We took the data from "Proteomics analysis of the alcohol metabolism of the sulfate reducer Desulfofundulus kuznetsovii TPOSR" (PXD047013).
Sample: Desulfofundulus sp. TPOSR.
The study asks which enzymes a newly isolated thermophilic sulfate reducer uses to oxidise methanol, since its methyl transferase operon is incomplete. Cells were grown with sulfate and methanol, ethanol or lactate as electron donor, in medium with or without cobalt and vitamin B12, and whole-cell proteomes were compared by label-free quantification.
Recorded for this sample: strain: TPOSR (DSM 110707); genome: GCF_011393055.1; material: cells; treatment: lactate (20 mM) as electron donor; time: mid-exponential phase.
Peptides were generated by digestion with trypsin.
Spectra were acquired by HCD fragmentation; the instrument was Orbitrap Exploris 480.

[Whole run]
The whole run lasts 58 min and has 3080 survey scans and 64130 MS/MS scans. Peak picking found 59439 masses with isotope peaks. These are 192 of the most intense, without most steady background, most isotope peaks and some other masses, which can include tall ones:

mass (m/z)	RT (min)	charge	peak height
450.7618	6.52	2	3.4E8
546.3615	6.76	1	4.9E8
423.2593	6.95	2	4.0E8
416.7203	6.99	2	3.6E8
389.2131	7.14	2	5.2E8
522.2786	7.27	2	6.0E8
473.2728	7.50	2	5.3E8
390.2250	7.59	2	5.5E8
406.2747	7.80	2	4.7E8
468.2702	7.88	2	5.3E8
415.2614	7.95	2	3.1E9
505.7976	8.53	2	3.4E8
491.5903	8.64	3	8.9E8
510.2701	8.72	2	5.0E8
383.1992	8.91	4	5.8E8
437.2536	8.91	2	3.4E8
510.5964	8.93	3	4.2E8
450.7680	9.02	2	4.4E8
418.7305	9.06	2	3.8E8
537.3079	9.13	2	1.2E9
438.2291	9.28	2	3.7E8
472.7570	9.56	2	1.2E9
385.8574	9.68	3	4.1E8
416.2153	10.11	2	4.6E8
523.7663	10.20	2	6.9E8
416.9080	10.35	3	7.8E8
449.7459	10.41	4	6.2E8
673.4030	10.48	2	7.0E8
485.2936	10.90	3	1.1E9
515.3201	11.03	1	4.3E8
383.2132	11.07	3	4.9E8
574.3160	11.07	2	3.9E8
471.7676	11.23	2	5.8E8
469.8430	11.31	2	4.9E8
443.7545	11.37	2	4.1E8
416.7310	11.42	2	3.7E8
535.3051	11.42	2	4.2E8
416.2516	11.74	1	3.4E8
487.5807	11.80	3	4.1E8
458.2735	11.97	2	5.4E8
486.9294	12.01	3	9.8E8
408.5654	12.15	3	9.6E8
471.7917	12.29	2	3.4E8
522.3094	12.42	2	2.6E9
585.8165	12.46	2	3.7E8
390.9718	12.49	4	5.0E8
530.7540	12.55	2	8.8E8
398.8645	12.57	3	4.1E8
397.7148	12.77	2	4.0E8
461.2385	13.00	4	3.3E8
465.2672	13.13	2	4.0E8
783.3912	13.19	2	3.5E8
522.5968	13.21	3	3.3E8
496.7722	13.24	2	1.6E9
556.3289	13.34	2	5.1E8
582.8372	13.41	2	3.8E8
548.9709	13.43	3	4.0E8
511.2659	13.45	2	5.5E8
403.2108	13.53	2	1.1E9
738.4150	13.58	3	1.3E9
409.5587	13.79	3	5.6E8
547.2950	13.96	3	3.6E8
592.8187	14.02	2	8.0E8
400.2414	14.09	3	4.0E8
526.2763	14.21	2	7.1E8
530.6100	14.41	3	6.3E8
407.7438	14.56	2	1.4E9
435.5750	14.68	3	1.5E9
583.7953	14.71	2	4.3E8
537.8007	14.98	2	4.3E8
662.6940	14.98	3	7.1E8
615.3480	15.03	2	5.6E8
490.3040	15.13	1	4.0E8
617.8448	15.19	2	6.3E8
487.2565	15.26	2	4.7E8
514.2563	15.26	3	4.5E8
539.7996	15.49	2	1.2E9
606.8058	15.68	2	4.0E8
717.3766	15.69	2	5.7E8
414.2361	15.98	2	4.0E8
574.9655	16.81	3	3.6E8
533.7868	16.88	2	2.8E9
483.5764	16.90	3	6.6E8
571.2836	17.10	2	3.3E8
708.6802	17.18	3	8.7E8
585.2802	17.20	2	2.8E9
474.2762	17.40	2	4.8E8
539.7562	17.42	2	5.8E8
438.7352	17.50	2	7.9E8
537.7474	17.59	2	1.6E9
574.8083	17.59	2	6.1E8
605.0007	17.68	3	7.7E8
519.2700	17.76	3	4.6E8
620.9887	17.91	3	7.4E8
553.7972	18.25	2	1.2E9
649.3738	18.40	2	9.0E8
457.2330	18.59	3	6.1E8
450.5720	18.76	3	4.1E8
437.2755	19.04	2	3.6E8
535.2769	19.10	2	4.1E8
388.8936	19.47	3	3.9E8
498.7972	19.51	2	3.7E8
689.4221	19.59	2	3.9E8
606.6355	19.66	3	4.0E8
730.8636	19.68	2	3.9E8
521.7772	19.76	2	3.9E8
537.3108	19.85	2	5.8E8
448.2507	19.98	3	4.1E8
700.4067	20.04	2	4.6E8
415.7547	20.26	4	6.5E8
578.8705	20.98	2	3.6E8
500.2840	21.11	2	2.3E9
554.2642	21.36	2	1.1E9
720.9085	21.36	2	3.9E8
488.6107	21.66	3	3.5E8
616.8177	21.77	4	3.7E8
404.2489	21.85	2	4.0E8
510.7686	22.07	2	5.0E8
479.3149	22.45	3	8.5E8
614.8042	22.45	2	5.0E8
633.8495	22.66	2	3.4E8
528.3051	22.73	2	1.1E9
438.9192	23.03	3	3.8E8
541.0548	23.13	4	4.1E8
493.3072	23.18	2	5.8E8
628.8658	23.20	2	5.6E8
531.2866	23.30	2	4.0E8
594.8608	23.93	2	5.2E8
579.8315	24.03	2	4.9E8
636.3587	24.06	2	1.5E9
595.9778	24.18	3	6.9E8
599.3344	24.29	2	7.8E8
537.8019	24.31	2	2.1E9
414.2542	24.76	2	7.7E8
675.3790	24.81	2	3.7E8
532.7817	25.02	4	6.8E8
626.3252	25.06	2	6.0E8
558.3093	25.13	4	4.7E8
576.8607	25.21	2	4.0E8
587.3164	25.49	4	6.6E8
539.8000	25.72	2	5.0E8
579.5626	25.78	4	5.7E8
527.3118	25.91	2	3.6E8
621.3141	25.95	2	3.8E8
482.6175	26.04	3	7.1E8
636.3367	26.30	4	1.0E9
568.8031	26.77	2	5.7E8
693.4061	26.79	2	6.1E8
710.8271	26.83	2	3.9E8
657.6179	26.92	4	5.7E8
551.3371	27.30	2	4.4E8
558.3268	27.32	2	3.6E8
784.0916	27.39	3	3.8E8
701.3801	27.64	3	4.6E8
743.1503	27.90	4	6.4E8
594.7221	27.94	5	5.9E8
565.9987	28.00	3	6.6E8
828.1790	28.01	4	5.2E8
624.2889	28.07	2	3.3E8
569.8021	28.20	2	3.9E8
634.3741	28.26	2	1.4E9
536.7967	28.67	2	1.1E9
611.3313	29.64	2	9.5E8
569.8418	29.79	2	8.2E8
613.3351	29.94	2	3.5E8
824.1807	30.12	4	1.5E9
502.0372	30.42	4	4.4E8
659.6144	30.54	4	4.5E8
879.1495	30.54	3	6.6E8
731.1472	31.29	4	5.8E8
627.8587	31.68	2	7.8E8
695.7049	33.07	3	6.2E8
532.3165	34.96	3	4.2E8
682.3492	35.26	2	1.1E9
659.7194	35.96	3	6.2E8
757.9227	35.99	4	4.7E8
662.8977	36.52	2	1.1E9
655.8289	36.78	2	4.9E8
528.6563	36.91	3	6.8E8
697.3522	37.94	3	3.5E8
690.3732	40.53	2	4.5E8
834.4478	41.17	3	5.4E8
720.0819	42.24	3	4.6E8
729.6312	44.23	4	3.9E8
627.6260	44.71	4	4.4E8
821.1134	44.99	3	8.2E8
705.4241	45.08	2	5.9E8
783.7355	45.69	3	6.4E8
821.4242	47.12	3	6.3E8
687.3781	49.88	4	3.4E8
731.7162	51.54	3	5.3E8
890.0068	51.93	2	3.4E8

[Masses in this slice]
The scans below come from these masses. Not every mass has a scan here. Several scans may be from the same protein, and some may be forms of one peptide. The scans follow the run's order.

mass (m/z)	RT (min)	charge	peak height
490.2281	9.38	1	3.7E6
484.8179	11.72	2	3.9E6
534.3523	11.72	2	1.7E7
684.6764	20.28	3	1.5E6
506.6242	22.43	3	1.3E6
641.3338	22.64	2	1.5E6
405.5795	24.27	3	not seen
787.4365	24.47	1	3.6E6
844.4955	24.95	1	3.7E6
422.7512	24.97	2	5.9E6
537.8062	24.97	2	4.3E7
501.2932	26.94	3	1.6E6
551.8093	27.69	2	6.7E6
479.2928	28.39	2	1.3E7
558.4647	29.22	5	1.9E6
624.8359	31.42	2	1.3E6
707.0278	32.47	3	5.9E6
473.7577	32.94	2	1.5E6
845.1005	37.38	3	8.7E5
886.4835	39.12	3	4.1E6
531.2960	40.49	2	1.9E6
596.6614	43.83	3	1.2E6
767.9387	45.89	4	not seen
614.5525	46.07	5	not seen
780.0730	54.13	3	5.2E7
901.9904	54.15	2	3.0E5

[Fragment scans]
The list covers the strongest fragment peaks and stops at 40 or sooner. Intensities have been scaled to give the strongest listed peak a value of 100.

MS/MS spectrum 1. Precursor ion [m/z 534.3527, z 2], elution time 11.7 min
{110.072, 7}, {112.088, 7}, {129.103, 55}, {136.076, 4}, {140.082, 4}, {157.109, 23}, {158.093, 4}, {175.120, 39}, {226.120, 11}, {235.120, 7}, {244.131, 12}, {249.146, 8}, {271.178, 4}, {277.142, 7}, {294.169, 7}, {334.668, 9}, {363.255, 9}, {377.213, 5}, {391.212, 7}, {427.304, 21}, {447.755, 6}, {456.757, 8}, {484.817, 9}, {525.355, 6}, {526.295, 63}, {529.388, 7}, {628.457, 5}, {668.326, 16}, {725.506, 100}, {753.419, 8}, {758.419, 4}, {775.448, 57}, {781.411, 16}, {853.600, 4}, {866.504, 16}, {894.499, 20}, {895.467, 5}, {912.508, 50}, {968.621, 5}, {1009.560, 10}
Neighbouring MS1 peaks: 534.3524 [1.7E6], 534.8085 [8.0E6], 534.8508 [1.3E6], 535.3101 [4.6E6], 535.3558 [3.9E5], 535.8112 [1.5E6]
Sequence: VDKPVLLKR, secure
Annotated peaks: y1 (175.120) | y4 (529.388) | y5 (628.457) | y6 (725.506) | y6^2+ (363.255) | y7 (853.600) | y7^2+ (427.304) | y8 (968.621) | y8^2+ (484.817) | y1-H2O (157.109) | y1-NH3 (158.093) | immonium R-NH3 (112.088)

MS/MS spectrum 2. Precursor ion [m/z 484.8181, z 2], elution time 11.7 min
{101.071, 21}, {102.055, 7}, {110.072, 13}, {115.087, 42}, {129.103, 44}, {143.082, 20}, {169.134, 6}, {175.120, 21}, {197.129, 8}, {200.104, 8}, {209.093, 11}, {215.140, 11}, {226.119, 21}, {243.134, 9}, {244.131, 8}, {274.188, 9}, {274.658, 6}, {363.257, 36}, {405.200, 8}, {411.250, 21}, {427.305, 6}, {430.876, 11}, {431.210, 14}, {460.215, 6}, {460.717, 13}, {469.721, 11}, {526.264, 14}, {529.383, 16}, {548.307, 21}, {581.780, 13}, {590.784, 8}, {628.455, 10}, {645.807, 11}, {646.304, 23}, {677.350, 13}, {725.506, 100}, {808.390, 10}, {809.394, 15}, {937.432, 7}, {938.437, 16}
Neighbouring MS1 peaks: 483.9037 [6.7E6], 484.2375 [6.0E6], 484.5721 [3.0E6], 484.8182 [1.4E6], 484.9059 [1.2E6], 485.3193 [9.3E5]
Relative to scan 1, this peptide measures about 99.07 Da lighter. The two peak together, so the shorter may have broken off the longer in the ion source. The peaks in common include scan 1's y1, y4, y5, y6, y6^2+ and y7^2+.
Sequence: DKPVLLKR, secure
Annotated peaks: y1 (175.120) | y4 (529.383) | y5 (628.455) | y6 (725.506) | y6^2+ (363.257) | y7^2+ (427.305) | b2 (244.131) | b2-H2O (226.119)

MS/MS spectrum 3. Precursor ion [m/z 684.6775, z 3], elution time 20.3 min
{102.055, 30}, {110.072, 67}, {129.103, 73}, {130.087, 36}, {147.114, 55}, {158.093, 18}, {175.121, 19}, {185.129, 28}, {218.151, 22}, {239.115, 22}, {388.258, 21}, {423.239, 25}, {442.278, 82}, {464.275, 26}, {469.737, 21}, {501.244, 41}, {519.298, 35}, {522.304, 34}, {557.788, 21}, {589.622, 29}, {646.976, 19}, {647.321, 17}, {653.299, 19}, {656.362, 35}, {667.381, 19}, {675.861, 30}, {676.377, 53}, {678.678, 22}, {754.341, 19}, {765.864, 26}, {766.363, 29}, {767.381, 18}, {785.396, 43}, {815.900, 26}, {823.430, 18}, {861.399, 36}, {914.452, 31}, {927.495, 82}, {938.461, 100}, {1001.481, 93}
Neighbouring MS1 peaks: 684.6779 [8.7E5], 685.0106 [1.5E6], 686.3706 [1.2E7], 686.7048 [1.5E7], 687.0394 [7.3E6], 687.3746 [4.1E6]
Sequence: IATHVTEADISEEHMGLAK, secure
Annotated peaks: y1 (147.114) | y2 (218.151) | y4 (388.258) | y5 (519.298) | y6 (656.362) | y7 (785.396) | y8 (914.452) | y9 (1001.481) | y9^2+ (501.244) | y10^2+ (557.788) | y14^2+ (765.864) | y16^3+ (589.622) | b2 (185.129) | b4 (423.239) | b5 (522.304) | b8 (823.430) | b9 (938.461) | b9^2+ (469.737) | b16^2+ (861.399) | y1-H2O (129.103) | y1-NH3 (130.087) | y7-H2O (767.381) | precursor-H2O^3+ (678.678) | TH internal (239.115) | immonium E (102.055) | immonium H (110.072) | y14^2+ isotope (766.363)

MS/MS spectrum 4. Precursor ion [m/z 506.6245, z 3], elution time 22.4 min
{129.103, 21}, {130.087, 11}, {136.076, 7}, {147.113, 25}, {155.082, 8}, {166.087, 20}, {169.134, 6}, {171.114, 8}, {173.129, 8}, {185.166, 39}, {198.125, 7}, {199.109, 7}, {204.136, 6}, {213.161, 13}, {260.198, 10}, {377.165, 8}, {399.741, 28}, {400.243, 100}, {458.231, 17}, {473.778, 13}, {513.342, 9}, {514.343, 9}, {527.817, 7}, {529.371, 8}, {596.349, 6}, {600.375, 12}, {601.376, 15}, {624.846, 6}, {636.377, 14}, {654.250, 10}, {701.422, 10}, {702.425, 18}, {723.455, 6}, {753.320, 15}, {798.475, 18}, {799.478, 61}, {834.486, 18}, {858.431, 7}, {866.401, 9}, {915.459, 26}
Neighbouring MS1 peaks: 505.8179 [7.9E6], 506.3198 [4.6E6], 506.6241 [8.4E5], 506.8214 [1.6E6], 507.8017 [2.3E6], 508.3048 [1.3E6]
Sequence: VM[Oxidation]PVLQPYKLASR, uncertain
Annotated peaks: y7 (834.486) | y11^2+ (636.377) | immonium Y (136.076)
Probably mixed in: VLPTSPLVGK (2+, m/z 505.82): y1 (147.113) | y2 (204.136) | b2 (213.161) | y5 (513.342) | y6 (600.375) | y7 (701.422) | y8 (798.475)

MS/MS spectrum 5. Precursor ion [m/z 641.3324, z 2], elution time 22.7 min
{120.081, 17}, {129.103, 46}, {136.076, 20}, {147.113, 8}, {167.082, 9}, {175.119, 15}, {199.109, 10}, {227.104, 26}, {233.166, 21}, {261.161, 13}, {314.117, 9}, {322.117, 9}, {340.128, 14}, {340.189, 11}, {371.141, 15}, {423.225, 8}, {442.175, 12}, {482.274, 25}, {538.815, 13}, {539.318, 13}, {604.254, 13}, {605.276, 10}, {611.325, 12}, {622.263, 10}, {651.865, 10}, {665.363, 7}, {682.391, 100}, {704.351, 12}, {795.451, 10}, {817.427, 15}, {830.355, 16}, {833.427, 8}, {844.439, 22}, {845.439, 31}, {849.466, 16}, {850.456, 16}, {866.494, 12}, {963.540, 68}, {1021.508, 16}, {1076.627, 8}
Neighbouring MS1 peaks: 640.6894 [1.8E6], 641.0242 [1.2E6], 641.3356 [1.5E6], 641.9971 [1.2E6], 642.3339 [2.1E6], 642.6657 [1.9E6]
Sequence: none found

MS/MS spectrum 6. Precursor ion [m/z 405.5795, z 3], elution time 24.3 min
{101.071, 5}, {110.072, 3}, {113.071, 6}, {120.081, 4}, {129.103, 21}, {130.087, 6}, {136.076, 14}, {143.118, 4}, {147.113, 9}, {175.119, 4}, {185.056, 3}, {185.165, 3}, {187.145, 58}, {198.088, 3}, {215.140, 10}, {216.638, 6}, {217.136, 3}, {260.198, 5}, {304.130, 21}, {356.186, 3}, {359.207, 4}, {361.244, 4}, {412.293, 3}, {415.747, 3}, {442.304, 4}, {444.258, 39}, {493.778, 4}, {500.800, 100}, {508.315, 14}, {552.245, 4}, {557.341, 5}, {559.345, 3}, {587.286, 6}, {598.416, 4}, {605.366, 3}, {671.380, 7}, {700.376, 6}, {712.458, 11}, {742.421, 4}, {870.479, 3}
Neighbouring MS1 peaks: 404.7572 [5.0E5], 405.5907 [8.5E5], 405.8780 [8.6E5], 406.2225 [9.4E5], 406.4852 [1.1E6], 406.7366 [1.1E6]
Sequence: TIIGIIGDRTR, secure
Annotated peaks: y1 (175.119) | y3^2+ (216.638) | y6^2+ (359.207) | y7^2+ (415.747) | y8^2+ (444.258) | y9^2+ (500.800) | y10^2+ (557.341) | b2 (215.140) | y5-NH3 (587.286) | y6-NH3 (700.376) | y8-NH3 (870.479) | a2 (187.145)

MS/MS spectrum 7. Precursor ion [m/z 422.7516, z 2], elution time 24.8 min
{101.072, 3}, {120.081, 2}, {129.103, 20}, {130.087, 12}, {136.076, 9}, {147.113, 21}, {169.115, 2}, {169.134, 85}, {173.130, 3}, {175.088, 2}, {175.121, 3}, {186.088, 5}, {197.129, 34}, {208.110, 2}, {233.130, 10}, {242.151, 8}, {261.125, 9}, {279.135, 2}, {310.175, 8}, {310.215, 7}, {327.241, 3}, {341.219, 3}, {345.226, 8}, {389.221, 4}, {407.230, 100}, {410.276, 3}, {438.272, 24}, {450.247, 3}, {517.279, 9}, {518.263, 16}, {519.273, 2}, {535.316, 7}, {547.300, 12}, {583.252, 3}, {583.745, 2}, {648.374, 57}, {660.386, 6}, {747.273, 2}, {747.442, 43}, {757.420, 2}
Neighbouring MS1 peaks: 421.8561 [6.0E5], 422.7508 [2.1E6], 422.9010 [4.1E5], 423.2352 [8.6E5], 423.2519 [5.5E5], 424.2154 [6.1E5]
Sequence: PVLQPYK, secure
Annotated peaks: y1 (147.113) | y2 (310.175) | y3 (407.230) | y5 (648.374) | y6 (747.442) | b2 (197.129) | b3 (310.215) | b4 (438.272) | y1-H2O (129.103) | y1-NH3 (130.087) | y3-H2O (389.221) | y4-H2O (517.279) | y4-NH3 (518.263) | a2 (169.134) | a4 (410.276) | PY-CO internal (233.130) | LQ internal (242.151) | PY internal (261.125) | VLQ internal (341.219) | immonium Q (101.072) | immonium Y (136.076)

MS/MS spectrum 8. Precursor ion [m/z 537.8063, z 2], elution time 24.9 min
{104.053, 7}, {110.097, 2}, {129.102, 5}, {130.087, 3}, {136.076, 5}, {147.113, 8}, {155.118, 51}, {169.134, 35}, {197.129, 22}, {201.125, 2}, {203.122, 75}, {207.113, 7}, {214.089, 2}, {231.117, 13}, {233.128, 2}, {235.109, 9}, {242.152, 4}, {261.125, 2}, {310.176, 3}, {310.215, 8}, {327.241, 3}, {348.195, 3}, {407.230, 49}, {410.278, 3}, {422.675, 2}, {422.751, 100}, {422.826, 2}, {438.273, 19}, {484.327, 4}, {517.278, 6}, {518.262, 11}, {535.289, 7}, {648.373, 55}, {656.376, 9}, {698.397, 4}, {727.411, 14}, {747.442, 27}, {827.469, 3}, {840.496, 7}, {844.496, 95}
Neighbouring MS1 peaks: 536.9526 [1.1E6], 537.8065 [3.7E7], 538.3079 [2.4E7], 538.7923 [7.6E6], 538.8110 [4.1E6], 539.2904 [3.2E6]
Compared with scan 7, the neutral mass is about 230.11 Da heavier. The two peak together, so the shorter may have broken off the longer in the ion source. Shared peaks include that scan's y1, y2, y3, y5 and y6.
Sequence: VMPVLQPYK, secure
Annotated peaks: y1 (147.113) | y2 (310.176) | y3 (407.230) | y4 (535.289) | y5 (648.373) | y6 (747.442) | y7 (844.496) | y7^2+ (422.751) | b2 (231.117) | y1-H2O (129.102) | y1-NH3 (130.087) | y4-H2O (517.278) | y4-NH3 (518.262) | y7-NH3 (827.469) | a2 (203.122) | PV-CO internal (169.134) | PV internal (197.129) | PY-CO internal (233.128) | LQ internal (242.152) | PY internal (261.125) | PVL internal (310.215) | PVLQ internal (438.273) | immonium M (104.053) | immonium Y (136.076)
Probably mixed in: AYIAGDIVPR (2+, m/z 537.80): b2 (235.109) | b3 (348.195) | y4 (484.327) | y6 (656.376) | y7 (727.411) | y8 (840.496)

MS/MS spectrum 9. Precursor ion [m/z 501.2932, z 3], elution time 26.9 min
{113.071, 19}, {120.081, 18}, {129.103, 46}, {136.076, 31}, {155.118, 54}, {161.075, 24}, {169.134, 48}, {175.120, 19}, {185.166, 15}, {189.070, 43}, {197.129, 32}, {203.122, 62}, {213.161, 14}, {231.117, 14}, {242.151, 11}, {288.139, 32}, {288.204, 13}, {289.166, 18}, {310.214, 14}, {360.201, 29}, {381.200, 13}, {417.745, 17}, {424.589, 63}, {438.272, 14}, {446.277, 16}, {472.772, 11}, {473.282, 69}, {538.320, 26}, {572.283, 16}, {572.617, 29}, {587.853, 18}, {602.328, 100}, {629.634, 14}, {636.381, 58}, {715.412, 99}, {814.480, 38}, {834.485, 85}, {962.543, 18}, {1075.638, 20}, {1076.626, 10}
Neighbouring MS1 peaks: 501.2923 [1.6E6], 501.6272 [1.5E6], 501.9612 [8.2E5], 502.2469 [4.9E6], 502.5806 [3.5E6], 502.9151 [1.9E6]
Against scan 8, this peptide measures about 427.26 Da heavier. The peaks in common include scan 8's b2. Moved by the same mass, divided by the ion's charge: scan 8's y3 to 834.485 (y7 here), y4 to 962.543 (y8 here), y5 to 1075.638 (y9 here), y7^2+ to 636.381 (y11^2+ here).
Sequence: VMPVLQPYKLASR, secure
Annotated peaks: y1 (175.120) | y4 (446.277) | y7 (834.485) | y7^2+ (417.745) | y8 (962.543) | y9 (1075.638) | y9^2+ (538.320) | y10^2+ (587.853) | y11^2+ (636.381) | y11^3+ (424.589) | b2 (231.117) | y8-H2O^2+ (472.772) | a2 (203.122) | PVL internal (310.214) | PVLQ internal (438.272) | immonium Y (136.076)

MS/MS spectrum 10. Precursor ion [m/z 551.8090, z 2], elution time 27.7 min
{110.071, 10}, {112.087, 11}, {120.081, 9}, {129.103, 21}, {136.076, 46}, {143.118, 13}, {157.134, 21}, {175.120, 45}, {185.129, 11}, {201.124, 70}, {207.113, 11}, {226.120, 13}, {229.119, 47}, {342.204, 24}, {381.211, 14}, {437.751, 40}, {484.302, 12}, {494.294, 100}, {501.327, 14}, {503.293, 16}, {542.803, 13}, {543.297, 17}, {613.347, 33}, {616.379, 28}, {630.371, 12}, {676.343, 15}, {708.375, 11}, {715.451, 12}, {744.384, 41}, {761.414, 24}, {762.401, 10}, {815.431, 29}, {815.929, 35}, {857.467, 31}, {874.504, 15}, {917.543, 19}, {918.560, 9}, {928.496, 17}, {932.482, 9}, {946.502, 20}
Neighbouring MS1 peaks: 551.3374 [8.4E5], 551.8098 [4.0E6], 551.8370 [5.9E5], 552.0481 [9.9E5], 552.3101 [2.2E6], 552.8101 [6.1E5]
Sequence: DILMELGRR, secure
Annotated peaks: y1 (175.120) | y4 (501.327) | y5 (630.371) | y6 (761.414) | y6^2+ (381.211) | y7 (874.504) | y7^2+ (437.751) | y8^2+ (494.294) | b2 (229.119) | b3 (342.204) | b8 (928.496) | y4-NH3 (484.302) | y5-NH3 (613.347) | y6-NH3 (744.384) | y7-NH3 (857.467) | a2 (201.124) | precursor-H2O^2+ (542.803) | precursor-NH3^2+ (543.297) | immonium R-NH3 (112.087)

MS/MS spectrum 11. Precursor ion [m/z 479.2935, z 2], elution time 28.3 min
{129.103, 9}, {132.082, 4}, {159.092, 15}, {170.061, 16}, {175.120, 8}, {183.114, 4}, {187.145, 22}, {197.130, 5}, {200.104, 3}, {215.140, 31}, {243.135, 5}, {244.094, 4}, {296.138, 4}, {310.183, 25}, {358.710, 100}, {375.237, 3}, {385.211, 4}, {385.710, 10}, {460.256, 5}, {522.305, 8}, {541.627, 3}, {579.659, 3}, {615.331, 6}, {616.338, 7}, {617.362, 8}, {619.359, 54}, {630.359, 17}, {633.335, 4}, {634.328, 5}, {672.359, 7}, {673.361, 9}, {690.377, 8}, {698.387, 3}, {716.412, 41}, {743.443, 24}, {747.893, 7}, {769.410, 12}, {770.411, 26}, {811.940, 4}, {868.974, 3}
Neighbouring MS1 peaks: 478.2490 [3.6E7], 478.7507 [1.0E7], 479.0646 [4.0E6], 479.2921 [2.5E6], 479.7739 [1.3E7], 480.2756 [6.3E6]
Sequence: TIIGIIGDR, secure
Annotated peaks: y1 (175.120) | y4 (460.256) | y6 (630.359) | y7 (743.443) | b2 (215.140) | b2-H2O (197.130) | a2 (187.145)

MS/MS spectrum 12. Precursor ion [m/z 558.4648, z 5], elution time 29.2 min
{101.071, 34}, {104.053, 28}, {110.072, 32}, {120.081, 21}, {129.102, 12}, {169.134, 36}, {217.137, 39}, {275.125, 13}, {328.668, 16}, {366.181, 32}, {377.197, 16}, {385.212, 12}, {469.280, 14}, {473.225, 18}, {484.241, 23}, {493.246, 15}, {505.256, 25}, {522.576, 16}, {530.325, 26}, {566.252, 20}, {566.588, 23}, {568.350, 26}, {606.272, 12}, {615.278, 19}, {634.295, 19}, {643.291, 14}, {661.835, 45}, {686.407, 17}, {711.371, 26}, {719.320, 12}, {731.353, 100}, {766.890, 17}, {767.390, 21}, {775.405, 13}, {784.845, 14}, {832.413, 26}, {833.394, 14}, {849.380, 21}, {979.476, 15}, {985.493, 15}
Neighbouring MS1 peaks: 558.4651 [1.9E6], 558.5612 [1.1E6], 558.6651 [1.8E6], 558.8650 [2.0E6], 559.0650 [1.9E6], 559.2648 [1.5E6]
Sequence: IMDTTLRDGMHAMAHQFTPEQMAR, probable
Annotated peaks: y3 (377.197) | y4 (505.256) | y5 (634.295) | y6 (731.353) | y6^2+ (366.181) | y7 (832.413) | y8 (979.476) | b9-H2O (985.493) | b9-H2O^2+ (493.246) | a2 (217.137) | immonium Q (101.071) | immonium M (104.053) | immonium H (110.072) | immonium F (120.081)

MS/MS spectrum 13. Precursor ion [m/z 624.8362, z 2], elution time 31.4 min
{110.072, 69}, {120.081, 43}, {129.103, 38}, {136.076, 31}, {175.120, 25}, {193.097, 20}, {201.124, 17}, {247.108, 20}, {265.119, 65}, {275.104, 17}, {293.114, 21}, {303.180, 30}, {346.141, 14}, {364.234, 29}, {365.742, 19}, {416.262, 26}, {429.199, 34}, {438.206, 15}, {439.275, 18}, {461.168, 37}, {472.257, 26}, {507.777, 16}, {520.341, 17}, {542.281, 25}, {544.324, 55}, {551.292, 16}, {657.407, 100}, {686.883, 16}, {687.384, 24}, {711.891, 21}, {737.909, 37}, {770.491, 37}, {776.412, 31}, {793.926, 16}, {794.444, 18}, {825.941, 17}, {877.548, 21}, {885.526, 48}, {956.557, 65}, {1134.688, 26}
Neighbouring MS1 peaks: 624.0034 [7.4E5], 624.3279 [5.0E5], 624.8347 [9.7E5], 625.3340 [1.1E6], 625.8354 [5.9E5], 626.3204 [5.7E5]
Sequence: EYADILQIGAR, secure
Annotated peaks: y1 (175.120) | y3 (303.180) | y4 (416.262) | y5 (544.324) | y6 (657.407) | y7 (770.491) | y8 (885.526) | y9 (956.557) | b2 (293.114) | b2-H2O (275.104) | b3-H2O (346.141) | b4-H2O (461.168) | a2 (265.119) | immonium Y (136.076)

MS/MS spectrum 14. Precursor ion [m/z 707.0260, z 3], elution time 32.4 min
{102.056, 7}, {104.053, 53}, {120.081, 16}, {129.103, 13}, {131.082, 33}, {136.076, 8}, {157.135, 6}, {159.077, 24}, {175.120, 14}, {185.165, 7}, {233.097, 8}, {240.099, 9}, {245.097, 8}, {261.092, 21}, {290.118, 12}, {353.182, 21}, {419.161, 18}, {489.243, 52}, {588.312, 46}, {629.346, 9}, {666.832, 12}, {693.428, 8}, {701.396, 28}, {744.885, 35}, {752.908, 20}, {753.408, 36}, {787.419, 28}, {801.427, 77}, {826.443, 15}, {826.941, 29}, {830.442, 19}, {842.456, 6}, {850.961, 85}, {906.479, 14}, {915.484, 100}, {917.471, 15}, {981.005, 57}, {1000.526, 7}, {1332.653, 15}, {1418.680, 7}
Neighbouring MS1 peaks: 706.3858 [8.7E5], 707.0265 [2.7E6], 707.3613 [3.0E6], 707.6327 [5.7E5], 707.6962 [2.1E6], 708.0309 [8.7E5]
Sequence: IVVMQQDATSEQVEAVVDR via the M+2 peak, uncertain
Annotated peaks: y1 (175.120) | y7 (787.419) | y8 (915.484) | y13 (1418.680) | a2 (185.165) | immonium E (102.056) | immonium M (104.053)

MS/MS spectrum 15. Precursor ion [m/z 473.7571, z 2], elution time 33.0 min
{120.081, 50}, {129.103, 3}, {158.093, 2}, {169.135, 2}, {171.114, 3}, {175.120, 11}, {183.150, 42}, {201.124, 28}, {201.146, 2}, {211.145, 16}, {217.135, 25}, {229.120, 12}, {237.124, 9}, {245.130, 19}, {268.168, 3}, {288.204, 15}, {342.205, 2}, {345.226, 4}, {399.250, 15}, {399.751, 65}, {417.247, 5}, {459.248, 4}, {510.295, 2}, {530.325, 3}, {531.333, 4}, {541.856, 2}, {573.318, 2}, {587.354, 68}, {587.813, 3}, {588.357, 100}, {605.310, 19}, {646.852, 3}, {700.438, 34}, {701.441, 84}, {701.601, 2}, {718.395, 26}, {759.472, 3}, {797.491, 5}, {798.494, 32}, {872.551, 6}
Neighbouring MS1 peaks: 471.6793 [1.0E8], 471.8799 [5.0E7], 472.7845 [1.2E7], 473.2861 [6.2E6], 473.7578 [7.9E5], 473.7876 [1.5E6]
Sequence: DILMELGR, outside chance
Annotated peaks: y1 (175.120) | y3 (345.226) | y5 (605.310) | y6 (718.395) | b2 (229.120) | b3 (342.205) | y1-NH3 (158.093) | a2 (201.124)
Probably mixed in: FPIGLELR (2+, m/z 472.78): b2 (245.130) | y2 (288.204) | y3 (417.247) | y5 (587.354) | y6 (700.438) | y7 (797.491)

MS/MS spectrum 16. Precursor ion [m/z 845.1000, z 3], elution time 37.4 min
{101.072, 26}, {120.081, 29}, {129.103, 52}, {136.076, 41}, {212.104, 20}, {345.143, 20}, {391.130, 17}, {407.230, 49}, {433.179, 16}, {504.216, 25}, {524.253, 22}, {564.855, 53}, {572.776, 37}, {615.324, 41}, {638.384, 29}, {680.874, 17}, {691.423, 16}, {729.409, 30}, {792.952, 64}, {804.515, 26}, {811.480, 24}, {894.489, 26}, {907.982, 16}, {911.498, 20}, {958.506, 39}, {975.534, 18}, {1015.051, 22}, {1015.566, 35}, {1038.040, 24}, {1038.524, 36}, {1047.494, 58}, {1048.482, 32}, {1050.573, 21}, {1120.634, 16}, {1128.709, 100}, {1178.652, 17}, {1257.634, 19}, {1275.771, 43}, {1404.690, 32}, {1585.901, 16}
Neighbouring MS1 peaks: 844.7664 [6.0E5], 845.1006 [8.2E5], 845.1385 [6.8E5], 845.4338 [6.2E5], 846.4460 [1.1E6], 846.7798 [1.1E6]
Sequence: LGDM[Oxidation]ALEAMPGVEKVMPVLQPYK via the M+1 peak, probable
Annotated peaks: y3 (407.230) | y8 (975.534) | y14^2+ (792.952) | y17^2+ (958.506) | y18^2+ (1015.051) | y19^2+ (1050.573) | b4 (433.179) | b5 (504.216) | y1-H2O (129.103) | GDM[Oxidation]A internal (391.130) | immonium Q (101.072) | immonium Y (136.076)

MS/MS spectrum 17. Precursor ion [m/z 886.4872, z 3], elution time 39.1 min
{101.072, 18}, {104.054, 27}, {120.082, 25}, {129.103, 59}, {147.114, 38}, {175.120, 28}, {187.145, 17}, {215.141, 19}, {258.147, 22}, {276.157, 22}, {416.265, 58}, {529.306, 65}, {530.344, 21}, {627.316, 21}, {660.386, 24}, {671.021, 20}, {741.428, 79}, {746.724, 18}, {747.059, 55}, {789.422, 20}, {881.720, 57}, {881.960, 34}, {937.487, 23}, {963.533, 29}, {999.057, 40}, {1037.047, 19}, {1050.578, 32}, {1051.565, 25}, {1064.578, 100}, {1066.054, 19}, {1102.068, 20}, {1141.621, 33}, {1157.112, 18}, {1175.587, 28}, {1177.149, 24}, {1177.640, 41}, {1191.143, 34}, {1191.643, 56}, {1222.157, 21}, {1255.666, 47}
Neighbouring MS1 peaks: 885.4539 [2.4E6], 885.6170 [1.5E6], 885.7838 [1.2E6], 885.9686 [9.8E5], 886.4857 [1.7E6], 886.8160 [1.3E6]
Sequence: TIIGIIGDRTRLGDMALEAMPGVEK via the M+1 peak, probable
Annotated peaks: y1 (147.114) | y2 (276.157) | y5 (529.306) | y11 (1175.587) | y17^2+ (937.487) | b2 (215.141) | b14^2+ (741.428) | b18^2+ (963.533) | b19^2+ (999.057) | b20^2+ (1064.578) | b22^2+ (1141.621) | b23^2+ (1191.143) | b24^2+ (1255.666) | y1-H2O (129.103) | y2-H2O (258.147) | a2 (187.145) | immonium M (104.054) | b23^2+ isotope (1191.643)

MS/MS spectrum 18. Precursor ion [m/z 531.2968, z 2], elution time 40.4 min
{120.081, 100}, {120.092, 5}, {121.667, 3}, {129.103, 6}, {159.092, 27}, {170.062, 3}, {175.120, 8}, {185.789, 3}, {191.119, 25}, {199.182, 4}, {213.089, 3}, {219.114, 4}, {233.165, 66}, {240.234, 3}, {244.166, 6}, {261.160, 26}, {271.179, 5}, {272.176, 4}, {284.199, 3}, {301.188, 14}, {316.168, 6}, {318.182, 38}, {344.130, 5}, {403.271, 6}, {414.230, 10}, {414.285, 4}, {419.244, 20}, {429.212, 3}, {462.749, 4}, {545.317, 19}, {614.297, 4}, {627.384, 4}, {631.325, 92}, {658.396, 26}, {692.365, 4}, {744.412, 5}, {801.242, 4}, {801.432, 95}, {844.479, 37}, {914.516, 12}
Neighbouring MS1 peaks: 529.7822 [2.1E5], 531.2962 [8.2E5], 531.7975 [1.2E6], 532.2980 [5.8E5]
Sequence: FLGLPDMIR, secure
Annotated peaks: y1 (175.120) | y3 (419.244) | y5 (631.325) | y5^2+ (316.168) | y6 (744.412) | y7 (801.432) | y8 (914.516) | b2 (261.160) | b3 (318.182) | y2-NH3 (271.179) | y5-NH3 (614.297) | a2 (233.165) | PD internal (213.089) | LGL internal (284.199) | PDM internal (344.130) | immonium F (120.081)

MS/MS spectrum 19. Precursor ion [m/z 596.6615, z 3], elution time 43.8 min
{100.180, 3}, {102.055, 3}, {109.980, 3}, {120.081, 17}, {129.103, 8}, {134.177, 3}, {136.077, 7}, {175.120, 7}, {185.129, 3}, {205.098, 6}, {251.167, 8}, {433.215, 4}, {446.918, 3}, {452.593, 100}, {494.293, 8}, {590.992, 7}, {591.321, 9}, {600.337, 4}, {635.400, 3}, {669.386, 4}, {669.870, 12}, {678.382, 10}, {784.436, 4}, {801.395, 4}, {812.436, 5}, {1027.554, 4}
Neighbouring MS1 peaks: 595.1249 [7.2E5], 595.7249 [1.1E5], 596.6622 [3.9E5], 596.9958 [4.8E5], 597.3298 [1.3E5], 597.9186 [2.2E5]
Against scan 10, the neutral mass is about 685.36 Da heavier. Shared peaks include that scan's y1 and y8^2+. Shifted by that mass: that scan's b3 to 1027.554 (b9 here).
Sequence: FGLDPRDILMELGRR, probable
Annotated peaks: y1 (175.120) | y4^2+ (251.167) | y8^2+ (494.293) | y11^2+ (678.382) | b2 (205.098) | b4 (433.215) | b7 (801.395) | b9 (1027.554) | y11-H2O^2+ (669.386) | y11-NH3^2+ (669.870) | y14-NH3^2+ (812.436) | precursor-NH3^3+ (590.992) | immonium E (102.055) | immonium F (120.081) | precursor-NH3^3+ isotope (591.321)

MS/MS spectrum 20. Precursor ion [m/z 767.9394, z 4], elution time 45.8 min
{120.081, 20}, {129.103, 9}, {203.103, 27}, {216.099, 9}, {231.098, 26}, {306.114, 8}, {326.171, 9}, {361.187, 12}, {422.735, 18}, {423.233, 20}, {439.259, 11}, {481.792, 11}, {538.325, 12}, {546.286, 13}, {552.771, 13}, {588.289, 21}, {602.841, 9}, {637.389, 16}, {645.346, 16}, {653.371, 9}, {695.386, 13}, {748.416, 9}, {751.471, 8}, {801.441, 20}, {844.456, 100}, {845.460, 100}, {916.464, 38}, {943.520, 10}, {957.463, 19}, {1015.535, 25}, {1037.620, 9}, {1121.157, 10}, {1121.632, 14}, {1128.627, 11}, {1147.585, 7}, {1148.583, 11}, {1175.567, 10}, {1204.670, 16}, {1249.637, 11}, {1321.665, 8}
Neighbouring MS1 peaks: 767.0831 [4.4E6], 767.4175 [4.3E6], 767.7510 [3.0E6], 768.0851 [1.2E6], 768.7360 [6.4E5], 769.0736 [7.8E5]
Sequence: NTLDLTAVPVVKYLSHLPVVVDPSHGIGK, uncertain
Annotated peaks: y7 (695.386) | y12 (1204.670) | y12^2+ (602.841) | y21^2+ (1121.157) | b2 (216.099) | y1-H2O (129.103)
Probably mixed in: NVGKGGDDTLFALVDGVVSFHR (3+, m/z 768.40): y5 (645.346) | y7 (801.441) | y8 (916.464) | b10 (957.463) | y9 (1015.535) | y10 (1128.627)

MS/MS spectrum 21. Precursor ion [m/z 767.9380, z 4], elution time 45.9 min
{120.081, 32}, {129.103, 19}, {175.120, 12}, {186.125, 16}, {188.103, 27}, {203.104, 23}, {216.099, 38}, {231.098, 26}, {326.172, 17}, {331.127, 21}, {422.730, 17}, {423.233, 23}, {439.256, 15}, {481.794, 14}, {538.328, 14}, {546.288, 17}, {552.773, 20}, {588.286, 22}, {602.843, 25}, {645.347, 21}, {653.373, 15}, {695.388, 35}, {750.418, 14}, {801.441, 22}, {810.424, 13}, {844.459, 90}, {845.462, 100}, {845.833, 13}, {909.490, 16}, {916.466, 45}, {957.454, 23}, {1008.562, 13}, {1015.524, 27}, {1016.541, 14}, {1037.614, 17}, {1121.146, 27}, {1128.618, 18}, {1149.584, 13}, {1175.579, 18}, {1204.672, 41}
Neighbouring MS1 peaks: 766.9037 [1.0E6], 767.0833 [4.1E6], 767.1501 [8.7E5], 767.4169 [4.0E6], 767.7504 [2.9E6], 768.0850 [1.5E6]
Sequence: NTLDLTAVPVVKYLSHLPVVVDPSHGIGK, probable
Annotated peaks: y7 (695.388) | y8 (810.424) | y9 (909.490) | y10 (1008.562) | y12 (1204.672) | y12^2+ (602.843) | y21^2+ (1121.146) | b2 (216.099) | y1-H2O (129.103) | y2-H2O (186.125) | a2 (188.103)
Probably mixed in: NVGKGGDDTLFALVDGVVSFHR (3+, m/z 768.40): y1 (175.120) | y5 (645.347) | y7 (801.441) | y8 (916.466) | y10 (1128.618) | b12 (1175.579)

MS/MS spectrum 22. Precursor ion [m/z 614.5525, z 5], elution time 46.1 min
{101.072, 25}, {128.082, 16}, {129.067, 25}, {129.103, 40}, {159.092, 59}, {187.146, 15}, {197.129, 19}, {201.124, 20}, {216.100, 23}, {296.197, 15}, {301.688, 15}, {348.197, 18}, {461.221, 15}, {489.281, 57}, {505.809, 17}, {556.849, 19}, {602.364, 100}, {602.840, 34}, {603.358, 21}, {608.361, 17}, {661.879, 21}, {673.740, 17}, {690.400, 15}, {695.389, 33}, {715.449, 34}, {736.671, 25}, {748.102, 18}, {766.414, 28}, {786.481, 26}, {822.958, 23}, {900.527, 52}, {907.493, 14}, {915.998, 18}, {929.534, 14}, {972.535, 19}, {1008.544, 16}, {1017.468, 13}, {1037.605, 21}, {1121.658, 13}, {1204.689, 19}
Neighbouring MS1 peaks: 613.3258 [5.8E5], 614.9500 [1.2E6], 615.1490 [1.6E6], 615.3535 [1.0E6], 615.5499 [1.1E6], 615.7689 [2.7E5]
Same neutral mass as scan 21, at another charge and at about the same time. The peaks in common include scan 21's b2, y7, y10, y12 and y12^2+.
Sequence: NTLDLTAVPVVKYLSHLPVVVDPSHGIGK, uncertain
Annotated peaks: y7 (695.389) | y7^2+ (348.197) | y10 (1008.544) | y12 (1204.689) | y12^2+ (602.840) | b2 (216.100) | y1-H2O (129.103) | b9-H2O (907.493) | b21-NH3^2+ (1121.658)

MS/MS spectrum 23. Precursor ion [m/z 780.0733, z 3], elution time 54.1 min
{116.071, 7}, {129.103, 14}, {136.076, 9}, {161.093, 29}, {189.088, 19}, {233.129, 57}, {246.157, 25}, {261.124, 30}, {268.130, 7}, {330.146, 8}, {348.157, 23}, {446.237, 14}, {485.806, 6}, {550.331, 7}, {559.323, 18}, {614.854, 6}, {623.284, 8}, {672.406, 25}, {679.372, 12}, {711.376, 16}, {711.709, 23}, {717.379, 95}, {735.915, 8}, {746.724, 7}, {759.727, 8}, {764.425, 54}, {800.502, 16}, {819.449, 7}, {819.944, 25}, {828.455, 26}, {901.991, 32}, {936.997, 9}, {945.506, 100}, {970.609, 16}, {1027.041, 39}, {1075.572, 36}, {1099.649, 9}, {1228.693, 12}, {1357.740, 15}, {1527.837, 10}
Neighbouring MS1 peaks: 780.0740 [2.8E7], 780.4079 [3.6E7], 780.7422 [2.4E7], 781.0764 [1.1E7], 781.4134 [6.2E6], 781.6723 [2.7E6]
Sequence: TSPYSFQGLEEEGLKLLAEAR, secure
Annotated peaks: y2 (246.157) | y4 (446.237) | y5 (559.323) | y6 (672.406) | y7 (800.502) | y9 (970.609) | y9^2+ (485.806) | y10 (1099.649) | y10^2+ (550.331) | y11 (1228.693) | y11^2+ (614.854) | y12 (1357.740) | y12^2+ (679.372) | y13^2+ (735.915) | y14 (1527.837) | y14^2+ (764.425) | y15^2+ (828.455) | y16^2+ (901.991) | y17^2+ (945.506) | y18^2+ (1027.041) | y19^2+ (1075.572) | y19^3+ (717.379) | b2 (189.088) | y15-H2O^2+ (819.449) | y15-NH3^2+ (819.944) | y17-NH3^2+ (936.997) | b3-H2O (268.130) | a2 (161.093) | PY-CO internal (233.129) | PY internal (261.124) | SPY-H2O internal (330.146) | SPY internal (348.157) | PYSFQ internal (623.284) | immonium Y (136.076)

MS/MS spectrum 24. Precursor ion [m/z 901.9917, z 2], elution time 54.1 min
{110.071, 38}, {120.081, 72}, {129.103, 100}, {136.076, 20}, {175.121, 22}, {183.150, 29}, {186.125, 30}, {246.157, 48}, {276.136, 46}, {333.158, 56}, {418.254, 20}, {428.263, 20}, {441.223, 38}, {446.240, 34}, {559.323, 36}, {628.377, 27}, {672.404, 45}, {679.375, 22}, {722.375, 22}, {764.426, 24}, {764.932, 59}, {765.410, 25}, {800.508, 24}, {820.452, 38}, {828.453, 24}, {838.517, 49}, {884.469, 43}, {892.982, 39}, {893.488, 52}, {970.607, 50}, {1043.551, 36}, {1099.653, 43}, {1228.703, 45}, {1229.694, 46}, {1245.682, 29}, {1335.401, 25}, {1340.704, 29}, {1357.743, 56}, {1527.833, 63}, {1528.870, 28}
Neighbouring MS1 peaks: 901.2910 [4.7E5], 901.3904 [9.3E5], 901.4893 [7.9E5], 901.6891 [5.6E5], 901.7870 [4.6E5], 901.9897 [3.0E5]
Relative to scan 23, the neutral mass is about 535.23 Da lighter. The two peak together, so the shorter may have broken off the longer in the ion source. The peaks in common include that scan's y6, y7, y9, y10, y11, y14, y14^2+ and y15^2+.
Sequence: FQGLEEEGLKLLAEAR, secure
Annotated peaks: y1 (175.121) | y2 (246.157) | y5 (559.323) | y6 (672.404) | y7 (800.508) | y9 (970.607) | y10 (1099.653) | y11 (1228.703) | y14 (1527.833) | y14^2+ (764.426) | y15^2+ (828.453) | b2 (276.136) | b3 (333.158) | b4 (446.240) | b12 (1357.743) | b12^2+ (679.375) | b12-NH3 (1340.704) | precursor-H2O^2+ (892.982) | precursor-NH3^2+ (893.488) | immonium F (120.081)

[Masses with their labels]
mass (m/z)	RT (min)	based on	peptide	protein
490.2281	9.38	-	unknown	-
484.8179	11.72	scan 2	DKPVLLKR	3-deoxy-D-arabinoheptulosonate-7-phosphate synthase (A0A1M6HH23)
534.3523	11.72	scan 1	VDKPVLLKR	3-deoxy-D-arabinoheptulosonate-7-phosphate synthase (A0A1M6HH23)
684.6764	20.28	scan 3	IATHVTEADISEEHMGLAK	dmpG
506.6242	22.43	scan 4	VM[Oxidation]PVLQPYKLASR (uncertain)	3-deoxy-D-arabinoheptulosonate-7-phosphate synthase (A0A1M6HH23), if the peptide is right
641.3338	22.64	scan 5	unknown	-
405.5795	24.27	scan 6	TIIGIIGDRTR	3-deoxy-D-arabinoheptulosonate-7-phosphate synthase (A0A1M6HH23)
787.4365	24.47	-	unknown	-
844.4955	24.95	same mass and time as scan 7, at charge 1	PVLQPYK	3-deoxy-D-arabinoheptulosonate-7-phosphate synthase (A0A1M6HH23)
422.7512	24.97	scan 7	PVLQPYK	3-deoxy-D-arabinoheptulosonate-7-phosphate synthase (A0A1M6HH23)
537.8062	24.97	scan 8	VMPVLQPYK	3-deoxy-D-arabinoheptulosonate-7-phosphate synthase (A0A1M6HH23)
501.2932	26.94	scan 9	VMPVLQPYKLASR	3-deoxy-D-arabinoheptulosonate-7-phosphate synthase (A0A1M6HH23)
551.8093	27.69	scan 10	DILMELGRR	dmpG
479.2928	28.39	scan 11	TIIGIIGDR	3-deoxy-D-arabinoheptulosonate-7-phosphate synthase (A0A1M6HH23)
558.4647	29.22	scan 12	IMDTTLRDGMHAMAHQFTPEQMAR	dmpG
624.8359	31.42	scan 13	EYADILQIGAR	3-deoxy-D-arabinoheptulosonate-7-phosphate synthase (A0A1M6HH23)
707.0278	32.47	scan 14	IVVMQQDATSEQVEAVVDR via the M+2 peak (only a guess)	3-deoxy-D-arabinoheptulosonate-7-phosphate synthase (A0A1M6HH23), if the peptide is right
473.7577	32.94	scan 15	DILMELGR (only a guess)	dmpG, if the peptide is right
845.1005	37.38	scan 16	LGDM[Oxidation]ALEAMPGVEKVMPVLQPYK via the M+1 peak	3-deoxy-D-arabinoheptulosonate-7-phosphate synthase (A0A1M6HH23)
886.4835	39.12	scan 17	TIIGIIGDRTRLGDMALEAMPGVEK via the M+1 peak	3-deoxy-D-arabinoheptulosonate-7-phosphate synthase (A0A1M6HH23)
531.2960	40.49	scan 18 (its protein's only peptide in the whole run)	FLGLPDMIR	DUF2229 domain-containing protein (A0A6N7IUH1) (rests on one peptide)
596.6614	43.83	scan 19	FGLDPRDILMELGRR	dmpG
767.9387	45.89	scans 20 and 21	NTLDLTAVPVVKYLSHLPVVVDPSHGIGK	3-deoxy-D-arabinoheptulosonate-7-phosphate synthase (A0A1M6HH23)
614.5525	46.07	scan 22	NTLDLTAVPVVKYLSHLPVVVDPSHGIGK (uncertain)	3-deoxy-D-arabinoheptulosonate-7-phosphate synthase (A0A1M6HH23), if the peptide is right
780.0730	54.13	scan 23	TSPYSFQGLEEEGLKLLAEAR	3-deoxy-D-arabinoheptulosonate-7-phosphate synthase (A0A1M6HH23)
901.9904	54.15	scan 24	FQGLEEEGLKLLAEAR	3-deoxy-D-arabinoheptulosonate-7-phosphate synthase (A0A1M6HH23)

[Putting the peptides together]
- Scans 1, 2, 6, 7, 8, 9, 11, 13, 16, 17, 21, 23 and 24: 13 peptides of 3-deoxy-D-arabinoheptulosonate-7-phosphate synthase (SAMN02745219_02016, A0A1M6HH23, Desulfofundulus thermosubterraneus). These scans cover residues 37-74, 134-154, 176-186, 200-208 and 248-276 of its 344 residues. Scans 4, 14, 20 and 22 may belong here too.
- Scans 3, 10, 12 and 19: 4 peptides of 4-hydroxy-2-oxovalerate aldolase (dmpG, A0A6N7IRD1, Desulfofundulus thermobenzoicus). These scans cover residues 10-33, 111-129 and 301-315 of its 341 residues. Scan 15 may belong here too.